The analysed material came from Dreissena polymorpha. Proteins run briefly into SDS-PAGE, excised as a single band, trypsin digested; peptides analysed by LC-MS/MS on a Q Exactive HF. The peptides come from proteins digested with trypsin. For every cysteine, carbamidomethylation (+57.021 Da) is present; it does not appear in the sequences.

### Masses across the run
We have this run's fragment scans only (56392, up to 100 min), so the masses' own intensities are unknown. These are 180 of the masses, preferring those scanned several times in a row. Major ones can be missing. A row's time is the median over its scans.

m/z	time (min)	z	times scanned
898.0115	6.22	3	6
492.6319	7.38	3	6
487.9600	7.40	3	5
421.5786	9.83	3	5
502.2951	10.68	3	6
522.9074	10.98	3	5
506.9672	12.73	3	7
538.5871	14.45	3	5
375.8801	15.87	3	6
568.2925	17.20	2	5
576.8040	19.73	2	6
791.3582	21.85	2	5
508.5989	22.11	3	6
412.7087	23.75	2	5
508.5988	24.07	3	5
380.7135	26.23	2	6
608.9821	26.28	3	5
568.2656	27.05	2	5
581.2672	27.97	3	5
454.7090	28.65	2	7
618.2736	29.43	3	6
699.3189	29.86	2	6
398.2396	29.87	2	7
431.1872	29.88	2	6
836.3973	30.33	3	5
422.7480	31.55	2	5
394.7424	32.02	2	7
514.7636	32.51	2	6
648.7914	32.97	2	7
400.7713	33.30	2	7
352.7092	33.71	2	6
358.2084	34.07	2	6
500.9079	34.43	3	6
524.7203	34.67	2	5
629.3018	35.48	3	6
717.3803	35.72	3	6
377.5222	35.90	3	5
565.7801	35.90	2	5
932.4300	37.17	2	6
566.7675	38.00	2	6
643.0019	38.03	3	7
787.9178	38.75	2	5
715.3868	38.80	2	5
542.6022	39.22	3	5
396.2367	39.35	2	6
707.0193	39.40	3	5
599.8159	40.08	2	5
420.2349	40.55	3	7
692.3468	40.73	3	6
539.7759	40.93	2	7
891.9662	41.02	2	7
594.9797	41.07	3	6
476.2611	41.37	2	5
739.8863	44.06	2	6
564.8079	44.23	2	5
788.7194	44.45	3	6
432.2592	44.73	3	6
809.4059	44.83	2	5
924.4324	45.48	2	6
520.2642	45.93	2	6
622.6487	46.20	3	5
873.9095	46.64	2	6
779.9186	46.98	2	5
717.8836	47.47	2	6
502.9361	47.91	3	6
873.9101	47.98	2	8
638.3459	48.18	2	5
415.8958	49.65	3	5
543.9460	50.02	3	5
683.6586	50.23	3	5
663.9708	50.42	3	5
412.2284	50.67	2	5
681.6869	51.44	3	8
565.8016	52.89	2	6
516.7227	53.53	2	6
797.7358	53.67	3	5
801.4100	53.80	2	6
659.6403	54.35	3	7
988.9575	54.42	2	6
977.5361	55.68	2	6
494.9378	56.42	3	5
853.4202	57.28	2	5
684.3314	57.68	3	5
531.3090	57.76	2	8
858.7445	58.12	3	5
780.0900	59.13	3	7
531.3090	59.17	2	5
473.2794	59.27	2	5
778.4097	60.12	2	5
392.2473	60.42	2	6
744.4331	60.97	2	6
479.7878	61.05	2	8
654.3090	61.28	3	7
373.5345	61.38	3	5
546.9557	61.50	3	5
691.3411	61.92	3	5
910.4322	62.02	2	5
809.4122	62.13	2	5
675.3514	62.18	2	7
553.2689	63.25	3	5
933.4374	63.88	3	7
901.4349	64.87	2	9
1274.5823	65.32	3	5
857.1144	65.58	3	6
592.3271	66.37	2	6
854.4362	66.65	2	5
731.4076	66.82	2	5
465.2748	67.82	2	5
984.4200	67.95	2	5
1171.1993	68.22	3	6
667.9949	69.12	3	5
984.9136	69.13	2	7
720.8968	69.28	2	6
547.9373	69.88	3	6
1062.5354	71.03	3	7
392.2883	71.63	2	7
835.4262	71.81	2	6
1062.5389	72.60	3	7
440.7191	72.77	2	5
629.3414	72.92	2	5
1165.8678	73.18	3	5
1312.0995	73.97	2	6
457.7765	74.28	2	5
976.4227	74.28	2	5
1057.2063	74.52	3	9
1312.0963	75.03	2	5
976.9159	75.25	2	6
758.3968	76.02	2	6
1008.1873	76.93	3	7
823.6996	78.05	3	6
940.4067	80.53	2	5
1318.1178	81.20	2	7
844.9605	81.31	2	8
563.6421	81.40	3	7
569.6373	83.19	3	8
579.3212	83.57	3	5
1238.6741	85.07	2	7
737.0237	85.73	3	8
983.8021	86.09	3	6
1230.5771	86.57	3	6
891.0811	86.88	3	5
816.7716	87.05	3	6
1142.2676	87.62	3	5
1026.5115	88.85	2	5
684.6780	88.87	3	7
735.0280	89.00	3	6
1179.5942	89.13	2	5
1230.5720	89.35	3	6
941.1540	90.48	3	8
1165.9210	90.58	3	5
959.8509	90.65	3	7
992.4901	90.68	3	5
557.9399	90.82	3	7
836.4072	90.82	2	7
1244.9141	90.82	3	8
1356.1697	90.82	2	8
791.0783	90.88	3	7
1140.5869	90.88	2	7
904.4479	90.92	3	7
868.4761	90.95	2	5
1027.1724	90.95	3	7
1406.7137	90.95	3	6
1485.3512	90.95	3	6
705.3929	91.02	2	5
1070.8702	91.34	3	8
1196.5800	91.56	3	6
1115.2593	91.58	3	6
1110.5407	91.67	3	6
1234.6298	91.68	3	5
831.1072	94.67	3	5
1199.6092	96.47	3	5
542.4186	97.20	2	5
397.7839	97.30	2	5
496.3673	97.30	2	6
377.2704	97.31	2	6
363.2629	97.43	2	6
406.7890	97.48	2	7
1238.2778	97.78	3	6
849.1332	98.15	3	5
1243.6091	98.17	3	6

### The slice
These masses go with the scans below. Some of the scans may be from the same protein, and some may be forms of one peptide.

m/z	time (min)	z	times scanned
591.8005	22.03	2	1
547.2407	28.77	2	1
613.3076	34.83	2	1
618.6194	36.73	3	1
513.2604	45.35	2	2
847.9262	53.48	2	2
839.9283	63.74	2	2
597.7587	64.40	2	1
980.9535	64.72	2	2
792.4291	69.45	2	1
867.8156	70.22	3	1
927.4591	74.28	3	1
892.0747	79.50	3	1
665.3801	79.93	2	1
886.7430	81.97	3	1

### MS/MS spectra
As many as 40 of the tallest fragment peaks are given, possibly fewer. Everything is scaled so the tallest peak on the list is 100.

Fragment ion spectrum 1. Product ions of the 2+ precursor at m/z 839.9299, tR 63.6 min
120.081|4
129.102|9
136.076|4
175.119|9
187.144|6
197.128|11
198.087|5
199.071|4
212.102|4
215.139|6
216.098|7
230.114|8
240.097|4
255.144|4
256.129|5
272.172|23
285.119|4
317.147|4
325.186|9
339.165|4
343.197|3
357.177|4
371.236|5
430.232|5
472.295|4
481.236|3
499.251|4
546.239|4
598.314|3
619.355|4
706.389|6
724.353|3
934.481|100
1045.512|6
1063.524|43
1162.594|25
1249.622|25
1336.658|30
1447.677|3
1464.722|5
Match: LTQSSVEPMSFTVPR
Conf.: 99%
Other candidates: n/a
Interpreted peaks: 934.481 is y8+; 1063.524 is y9+; 1336.658 is y12+; 1162.594 is y10+; 1249.622 is y11+; 272.172 is y2+; 197.128 is b2-H2O+; 175.119 is y1+; 325.186 is b3-H2O+; 230.114 is int(TQ); 216.098 is int(QS); 215.139 is b2+; 1045.512 is y9-H2O+; 706.389 is y6+; 187.144 is a2+; 430.232 is b4+; 371.236 is y3+; 198.087 is int(QS-H2O); 1464.722 is y13+; 317.147 is int(TQS); 120.081 is imm(F); 212.102 is int(TQ-H2O); 499.251 is b5-H2O+; 619.355 is y5+; 255.144 is y2-NH3+; 598.314 is b6-H2O+; 1447.677 is y13-NH3+; 343.197 is b3+; 724.353 is y13-NH3++

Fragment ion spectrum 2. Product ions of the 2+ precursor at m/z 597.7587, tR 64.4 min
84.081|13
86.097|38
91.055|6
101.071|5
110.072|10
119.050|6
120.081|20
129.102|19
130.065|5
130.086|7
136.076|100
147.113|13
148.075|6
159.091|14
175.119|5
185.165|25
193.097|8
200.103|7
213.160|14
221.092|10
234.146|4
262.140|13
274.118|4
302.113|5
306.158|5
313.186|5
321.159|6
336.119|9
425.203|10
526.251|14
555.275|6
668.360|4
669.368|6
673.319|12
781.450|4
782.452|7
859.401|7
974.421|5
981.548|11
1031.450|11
Match: YGDWFTYDK
Conf.: 99%
Other candidates: n/a
Interpreted peaks: 136.076 is imm(Y); 120.081 is imm(F); 129.102 is y1-H2O+; 159.091 is imm(W); 526.251 is y4+; 84.081 is imm(K-NH3); 147.113 is y1+; 262.140 is y2+; 673.319 is y5+; 1031.450 is y8+; 221.092 is b2+; 425.203 is y3+; 336.119 is b3+; 193.097 is a2+; 130.086 is y1-NH3+; 859.401 is y6+; 302.113 is int(DW); 974.421 is y7+; 274.118 is int(DW-CO)

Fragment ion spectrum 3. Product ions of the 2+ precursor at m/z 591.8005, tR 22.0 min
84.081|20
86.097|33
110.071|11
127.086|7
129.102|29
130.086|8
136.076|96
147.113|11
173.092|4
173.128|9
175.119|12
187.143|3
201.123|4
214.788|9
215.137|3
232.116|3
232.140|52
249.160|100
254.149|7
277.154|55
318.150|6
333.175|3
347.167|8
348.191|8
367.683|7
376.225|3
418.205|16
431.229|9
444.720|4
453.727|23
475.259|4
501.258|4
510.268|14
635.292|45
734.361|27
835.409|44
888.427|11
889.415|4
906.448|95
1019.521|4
Match: YLATVCKDGR
Conf.: 99%
Other candidates: n/a
Interpreted peaks: 249.160 is a2+; 136.076 is imm(Y); 906.448 is y8+; 277.154 is b2+; 232.140 is y2+; 635.292 is y5+; 835.409 is y7+; 86.097 is imm(L/I); 734.361 is y6+; 453.727 is y8++; 84.081 is imm(K-NH3); 418.205 is y7++; 510.268 is y9++; 175.119 is y1+; 888.427 is y8-H2O+; 173.128 is int(TV-CO); 431.229 is b4-H2O+; 347.167 is y3+; 348.191 is b3+; 367.683 is y6++; 318.150 is y5++; 444.720 is y8-H2O++; 201.123 is int(TV); 475.259 is y4+; 501.258 is y9-H2O++; 173.092 is int(AT); 1019.521 is y9+; 889.415 is y8-NH3+

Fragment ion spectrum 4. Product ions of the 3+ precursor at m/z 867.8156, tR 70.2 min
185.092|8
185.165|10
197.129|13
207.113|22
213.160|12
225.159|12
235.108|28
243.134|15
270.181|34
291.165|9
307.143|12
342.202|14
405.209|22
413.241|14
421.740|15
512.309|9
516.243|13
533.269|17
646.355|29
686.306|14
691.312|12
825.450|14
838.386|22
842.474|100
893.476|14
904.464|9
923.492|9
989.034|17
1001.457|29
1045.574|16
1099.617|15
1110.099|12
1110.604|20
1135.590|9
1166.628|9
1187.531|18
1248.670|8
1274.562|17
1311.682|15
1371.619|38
Match: VAVLELNQPGRLPDTGVPVLQNGSK
Conf.: 90%
Other candidates: n/a
Interpreted peaks: 842.474 is y8+; 270.181 is b3+; 646.355 is y6+; 405.209 is y4+; 1110.604 is y21++ isotope; 533.269 is y5+; 989.034 is y19++; 1045.574 is y20++; 1311.682 is y13+; 421.740 is y8++; 243.134 is int(LE); 1099.617 is y11+; 413.241 is int(AVLE); 825.450 is y8-NH3+; 342.202 is int(VLE); 516.243 is y5-NH3+; 197.129 is int(VP); 1110.099 is y21++; 213.160 is int(VL); 185.165 is int(VL-CO); 512.309 is b5+; 291.165 is y3+; 923.492 is y18-NH3++; 1166.628 is y22++

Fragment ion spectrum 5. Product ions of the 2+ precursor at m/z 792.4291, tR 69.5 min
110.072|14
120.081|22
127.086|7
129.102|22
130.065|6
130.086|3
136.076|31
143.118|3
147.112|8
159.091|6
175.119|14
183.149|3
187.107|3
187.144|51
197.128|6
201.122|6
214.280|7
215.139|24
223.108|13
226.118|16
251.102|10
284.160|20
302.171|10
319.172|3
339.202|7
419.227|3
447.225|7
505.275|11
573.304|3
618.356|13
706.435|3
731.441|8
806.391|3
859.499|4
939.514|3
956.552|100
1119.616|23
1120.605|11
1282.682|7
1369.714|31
Match: TISYYPQIISVSGR
Conf.: 99%
Other candidates: n/a
Interpreted peaks: 956.552 is y9+; 187.144 is a2+; 136.076 is imm(Y); 1369.714 is y12+; 215.139 is b2+; 1119.616 is y10+; 284.160 is b3-H2O+; 226.118 is int(PQ); 175.119 is y1+; 618.356 is y6+; 223.108 is int(SY-CO); 505.275 is y5+; 251.102 is int(SY); 302.171 is b3+; 731.441 is y7+; 339.202 is int(PQI); 1282.682 is y11+; 447.225 is b4-H2O+; 201.122 is int(IS); 197.128 is b2-H2O+; 859.499 is y8+; 319.172 is y3+; 187.107 is int(SV)

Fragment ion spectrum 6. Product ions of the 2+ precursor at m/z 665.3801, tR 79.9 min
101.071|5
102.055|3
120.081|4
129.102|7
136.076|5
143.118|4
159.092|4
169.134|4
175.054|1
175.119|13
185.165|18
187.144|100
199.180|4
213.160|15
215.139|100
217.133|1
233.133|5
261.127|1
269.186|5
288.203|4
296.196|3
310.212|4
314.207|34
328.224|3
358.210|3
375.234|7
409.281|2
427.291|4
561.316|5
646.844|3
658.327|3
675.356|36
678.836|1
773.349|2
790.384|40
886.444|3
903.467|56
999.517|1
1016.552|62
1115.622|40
Match: TLVLLDNWSLR
Conf.: 99%
Other candidates: n/a
Interpreted peaks: 215.139 is b2+; 187.144 is a2+; 1016.552 is y8+; 903.467 is y7+; 790.384 is y6+; 1115.622 is y9+; 675.356 is y5+; 314.207 is b3+; 185.165 is int(LV-CO); 213.160 is int(LV); 175.119 is y1+; 375.234 is y3+; 561.316 is y4+; 427.291 is b4+; 288.203 is y2+; 159.092 is imm(W); 358.210 is y3-NH3+; 296.196 is b3-H2O+; 886.444 is y7-NH3+; 658.327 is y5-NH3+; 409.281 is b4-H2O+; 999.517 is y8-NH3+

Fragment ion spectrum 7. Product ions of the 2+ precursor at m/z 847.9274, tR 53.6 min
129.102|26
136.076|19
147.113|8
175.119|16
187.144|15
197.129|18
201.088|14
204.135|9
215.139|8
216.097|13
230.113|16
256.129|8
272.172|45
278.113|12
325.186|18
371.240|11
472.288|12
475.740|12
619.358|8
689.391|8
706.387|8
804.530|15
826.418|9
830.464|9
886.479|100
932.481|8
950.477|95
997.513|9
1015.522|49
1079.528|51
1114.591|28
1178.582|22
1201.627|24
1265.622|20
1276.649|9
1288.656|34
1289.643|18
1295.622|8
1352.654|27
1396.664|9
Against scan 1, this peptide measures about 16.00 Da heavier. Recurring here: that scan's b2+, y1+, y2+, y3+, y5+ and y6+. Shifted by that mass: that scan's y8+ to 950.477, y9+ to 1079.528, y10+ to 1178.582, y11+ to 1265.622, y12+ to 1352.654.
Match: LTQSSVEPM[+15.9949]SFTVPR
Conf.: 99%
Other candidates: n/a
Interpreted peaks: 886.479 is y8-CH4SO+; 950.477 is y8+; 1079.528 is y9+; 1015.522 is y9-CH4SO+; 272.172 is y2+; 1288.656 is y12-CH4SO+; 1114.591 is y10-CH4SO+; 1352.654 is y12+; 1201.627 is y11-CH4SO+; 1178.582 is y10+; 1265.622 is y11+; 325.186 is b3-H2O+; 197.129 is b2-H2O+; 230.113 is int(TQ); 175.119 is y1+; 187.144 is a2+; 216.097 is int(QS); 472.288 is y4+; 475.740 is y8++; 371.240 is y3+; 619.358 is y5+; 706.387 is y6+; 215.139 is b2+

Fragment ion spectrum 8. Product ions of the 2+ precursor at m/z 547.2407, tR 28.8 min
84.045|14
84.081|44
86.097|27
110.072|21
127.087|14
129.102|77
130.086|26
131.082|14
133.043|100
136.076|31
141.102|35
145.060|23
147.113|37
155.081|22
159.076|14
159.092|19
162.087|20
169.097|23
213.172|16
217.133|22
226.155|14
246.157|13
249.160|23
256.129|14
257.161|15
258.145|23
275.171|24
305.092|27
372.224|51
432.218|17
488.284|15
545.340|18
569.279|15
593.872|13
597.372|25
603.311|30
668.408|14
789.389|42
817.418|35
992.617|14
Match: SGCWDNVQK
Conf.: 99%
Other candidates: n/a
Interpreted peaks: 133.043 is imm(C(cam)); 129.102 is y1-H2O+; 84.081 is imm(K-NH3); 789.389 is y6+; 147.113 is y1+; 603.311 is y5+; 305.092 is b3+; 130.086 is y1-NH3+; 275.171 is y2+; 258.145 is y2-NH3+; 145.060 is b2+; 159.092 is imm(W); 488.284 is y4+; 257.161 is y2-H2O+; 84.045 is imm(Q-NH3)

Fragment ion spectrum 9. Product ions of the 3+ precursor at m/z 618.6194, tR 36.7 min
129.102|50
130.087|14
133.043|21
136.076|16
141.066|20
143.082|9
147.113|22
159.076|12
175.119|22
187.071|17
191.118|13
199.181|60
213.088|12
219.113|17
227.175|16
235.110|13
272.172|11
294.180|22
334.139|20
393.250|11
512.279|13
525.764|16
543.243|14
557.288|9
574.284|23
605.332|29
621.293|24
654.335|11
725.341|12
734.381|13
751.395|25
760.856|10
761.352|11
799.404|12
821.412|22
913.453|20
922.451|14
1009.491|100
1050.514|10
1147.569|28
Match: ADFAAACPHNGHPDVFK
Conf.: 99%
Other candidates: n/a
Interpreted peaks: 129.102 is y1-H2O+; 605.332 is y5+; 1147.569 is y10+; 574.284 is y10++; 294.180 is y2+; 147.113 is y1+; 133.043 is imm(C(cam)); 334.139 is b3+; 913.453 is y8+; 187.071 is b2+; 525.764 is y9++; 543.243 is int(PHNGH); 130.087 is y1-NH3+; 159.076 is a2+; 725.341 is y13++; 799.404 is y7+; 761.352 is y14++ isotope; 393.250 is y3+; 760.856 is y14++; 1050.514 is y9+

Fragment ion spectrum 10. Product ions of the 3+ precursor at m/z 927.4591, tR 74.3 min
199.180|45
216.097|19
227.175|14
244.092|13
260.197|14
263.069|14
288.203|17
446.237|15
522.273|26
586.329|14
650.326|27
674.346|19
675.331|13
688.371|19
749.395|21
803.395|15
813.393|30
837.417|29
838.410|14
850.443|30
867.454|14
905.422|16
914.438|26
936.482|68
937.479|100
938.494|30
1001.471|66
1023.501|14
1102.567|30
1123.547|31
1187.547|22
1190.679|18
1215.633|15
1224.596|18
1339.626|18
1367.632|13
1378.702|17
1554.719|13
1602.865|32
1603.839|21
Match: LLPGYKDLYVSQDTWSTYQSM[+15.9949]LR
Conf.: 90%
Other candidates: n/a
Interpreted peaks: 937.479 is y8-CH4SO+; 1001.471 is y8+; 199.180 is a2+; 1123.547 is y9-CH4SO+; 813.393 is y6+; 850.443 is y7-CH4SO+; 650.326 is y5+; 914.438 is y7+; 522.273 is y4+; 1187.547 is y9+; 749.395 is y6-CH4SO+; 674.346 is int(PGYKDL); 1224.596 is y10-CH4SO+; 1339.626 is y11-CH4SO+; 288.203 is y2+; 446.237 is int(PGYK); 586.329 is y5-CH4SO+; 227.175 is b2+; 1554.719 is y13-CH4SO+

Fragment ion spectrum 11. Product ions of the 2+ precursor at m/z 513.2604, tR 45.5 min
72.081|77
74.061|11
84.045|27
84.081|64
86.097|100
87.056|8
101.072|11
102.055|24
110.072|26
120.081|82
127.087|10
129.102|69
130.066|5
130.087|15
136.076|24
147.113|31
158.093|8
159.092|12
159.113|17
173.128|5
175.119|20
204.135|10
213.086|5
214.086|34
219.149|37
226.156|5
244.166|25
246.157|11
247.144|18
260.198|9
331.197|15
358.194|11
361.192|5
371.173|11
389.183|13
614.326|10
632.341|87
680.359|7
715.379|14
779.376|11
Match: VFM[+15.9949]PGFSPK
Conf.: 99%
Other candidates: n/a
Interpreted peaks: 632.341 is y6+; 120.081 is imm(F); 72.081 is imm(V); 129.102 is y1-H2O+; 84.081 is imm(K-NH3); 219.149 is a2+; 147.113 is y1+; 244.166 is y2+; 247.144 is b2+; 130.087 is y1-NH3+; 331.197 is y3+; 715.379 is y7-CH4SO+; 389.183 is int(PGFS); 779.376 is y7+; 614.326 is y6-H2O+; 226.156 is y2-H2O+

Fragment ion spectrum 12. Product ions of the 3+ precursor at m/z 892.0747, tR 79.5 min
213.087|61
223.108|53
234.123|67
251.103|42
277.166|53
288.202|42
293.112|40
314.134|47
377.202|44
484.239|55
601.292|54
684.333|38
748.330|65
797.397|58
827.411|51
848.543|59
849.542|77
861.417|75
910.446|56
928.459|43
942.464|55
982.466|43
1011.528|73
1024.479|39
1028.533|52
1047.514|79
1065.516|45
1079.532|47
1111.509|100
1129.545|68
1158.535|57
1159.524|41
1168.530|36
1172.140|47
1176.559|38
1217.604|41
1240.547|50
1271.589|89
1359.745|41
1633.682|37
Match: IPDTGLTETLDDYESYLM[+15.9949]SHTEK
Conf.: 99%
Other candidates: n/a
Interpreted peaks: 1111.509 is y9+; 1271.589 is b12+; 1047.514 is y9-CH4SO+; 861.417 is y7+; 748.330 is y6+; 910.446 is b9-H2O+; 484.239 is b5+; 601.292 is y5+; 827.411 is b8+; 1240.547 is y10+; 314.134 is int(PDT); 377.202 is y3+; 928.459 is b9+; 1024.479 is y8+; 684.333 is y6-CH4SO+; 1633.682 is y13+

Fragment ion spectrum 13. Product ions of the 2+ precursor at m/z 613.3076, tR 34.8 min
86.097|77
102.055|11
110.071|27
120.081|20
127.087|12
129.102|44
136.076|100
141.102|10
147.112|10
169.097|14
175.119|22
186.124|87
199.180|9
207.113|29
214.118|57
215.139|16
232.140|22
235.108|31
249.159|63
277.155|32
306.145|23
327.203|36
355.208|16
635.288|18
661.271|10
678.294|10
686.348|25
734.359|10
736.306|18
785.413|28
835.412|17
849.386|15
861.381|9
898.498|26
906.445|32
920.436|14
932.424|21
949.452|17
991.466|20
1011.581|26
Match: unidentified

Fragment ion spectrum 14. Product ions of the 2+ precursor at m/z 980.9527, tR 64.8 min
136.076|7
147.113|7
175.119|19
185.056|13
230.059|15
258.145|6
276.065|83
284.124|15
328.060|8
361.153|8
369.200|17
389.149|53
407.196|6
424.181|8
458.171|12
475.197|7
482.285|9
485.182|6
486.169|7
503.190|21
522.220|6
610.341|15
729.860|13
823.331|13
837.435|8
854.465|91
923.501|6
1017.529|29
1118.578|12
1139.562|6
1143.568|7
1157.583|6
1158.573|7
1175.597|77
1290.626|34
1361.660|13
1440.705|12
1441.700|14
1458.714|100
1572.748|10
Match: CDLNPADGTYPFGALGHR
Conf.: 99%
Other candidates: n/a
Interpreted peaks: 1458.714 is y14+; 854.465 is y8+; 276.065 is b2+; 1175.597 is y11+; 389.149 is b3+; 1290.626 is y12+; 1017.529 is y9+; 503.190 is b4+; 175.119 is y1+; 369.200 is y3+; 610.341 is y6+; 284.124 is int(PAD); 1441.700 is y14-H2O+ isotope; 729.860 is y14++; 1361.660 is y13+; 1440.705 is y14-H2O+; 1118.578 is y10+; 1572.748 is y15+; 482.285 is y4+; 361.153 is a3+; 837.435 is y8-NH3+; 486.169 is b4-NH3+; 1158.573 is y11-NH3+; 475.197 is a4+; 136.076 is imm(Y); 485.182 is b4-H2O+; 1157.583 is y11-H2O+

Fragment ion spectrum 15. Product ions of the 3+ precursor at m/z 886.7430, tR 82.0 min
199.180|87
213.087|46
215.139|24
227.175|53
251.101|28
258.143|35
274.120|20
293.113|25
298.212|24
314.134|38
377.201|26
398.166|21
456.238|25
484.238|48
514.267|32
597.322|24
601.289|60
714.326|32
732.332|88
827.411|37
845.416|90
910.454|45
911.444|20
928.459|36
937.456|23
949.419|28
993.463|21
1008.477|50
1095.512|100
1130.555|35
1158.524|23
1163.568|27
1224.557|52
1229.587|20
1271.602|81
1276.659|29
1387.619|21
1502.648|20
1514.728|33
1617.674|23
Compared with scan 12, this peptide measures about 16.00 Da lighter. Shared peaks include that scan's b5+, b8+, b9+, b12+, y3+ and y5+. Moved by the same mass: that scan's y6+ to 732.332, y7+ to 845.416, y8+ to 1008.477, y9+ to 1095.512, y10+ to 1224.557.
Match: IPDTGLTETLDDYESYLMSHTEK
Conf.: 98%
Other candidates: n/a
Interpreted peaks: 1095.512 is y9+; 845.416 is y7+; 732.332 is y6+; 1271.602 is b12+; 601.289 is y5+; 1224.557 is y10+; 1008.477 is y8+; 484.238 is b5+; 213.087 is int(PD); 910.454 is b9-H2O+; 314.134 is int(PDT); 827.411 is b8+; 928.459 is b9+; 258.143 is y2-H2O+; 714.326 is y6-H2O+; 514.267 is y4+; 251.101 is int(SY); 377.201 is y3+; 293.113 is int(YE); 597.322 is b6+; 215.139 is int(LT); 1158.524 is y20-NH3++; 1617.674 is y13+; 1387.619 is y11+; 1502.648 is y12+
Probably mixed in: LIAANSSELFVADVVHNMTGTVDQK/3 at m/z 887.12, with 227.175 is b2+; 298.212 is b3+; 993.463 is y9+; 1229.587 is y11+; 1514.728 is y14+

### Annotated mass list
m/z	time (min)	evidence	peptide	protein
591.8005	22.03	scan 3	YLATVCKDGR	Coronin (A0A9D4CSN0)
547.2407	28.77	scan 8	SGCWDNVQK	Phospholipase B-like (A0A9D4BIT9)
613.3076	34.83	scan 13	unlabelled	-
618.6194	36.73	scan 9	ADFAAACPHNGHPDVFK	Phospholipase B-like (A0A9D4BIT9)
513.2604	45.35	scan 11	VFM[+15.9949]PGFSPK	Phospholipase B-like (A0A9D4BIT9)
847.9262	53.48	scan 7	LTQSSVEPM[+15.9949]SFTVPR	Coronin (A0A9D4CSN0)
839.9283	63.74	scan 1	LTQSSVEPMSFTVPR	Coronin (A0A9D4CSN0)
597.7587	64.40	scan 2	YGDWFTYDK	Phospholipase B-like (A0A9D4BIT9)
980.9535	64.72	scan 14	CDLNPADGTYPFGALGHR	Phospholipase B-like (A0A9D4BIT9)
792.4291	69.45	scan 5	TISYYPQIISVSGR	Isochorismatase-like domain-containing protein (A0A9D4MGT2)
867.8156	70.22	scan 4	VAVLELNQPGRLPDTGVPVLQNGSK	Coronin (A0A9D4CSN0)
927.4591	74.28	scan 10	LLPGYKDLYVSQDTWSTYQSM[+15.9949]LR	Phospholipase B-like (A0A9D4BIT9)
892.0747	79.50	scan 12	IPDTGLTETLDDYESYLM[+15.9949]SHTEK	Coronin (A0A9D4CSN0)
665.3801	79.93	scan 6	TLVLLDNWSLR	Dolichyl-diphosphooligosaccharide--protein glycosyltransferase 48 kDa subunit (A0A9D4GLX7)
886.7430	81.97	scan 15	IPDTGLTETLDDYESYLMSHTEK	Coronin (A0A9D4CSN0)

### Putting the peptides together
- Scans 1, 3, 4, 7, 12 and 15: 4 peptides of Coronin (DPMN_056137, A0A9D4CSN0). These scans cover residues 55-79, 107-129, 184-193 and 333-347 of its 425 residues.
- Scans 2, 8, 9, 10, 11 and 14: 6 peptides of Phospholipase B-like (DPMN_083818, A0A9D4BIT9). These scans cover residues 204-226, 334-342, 386-403, 456-473 and 512-528 of its 541 residues.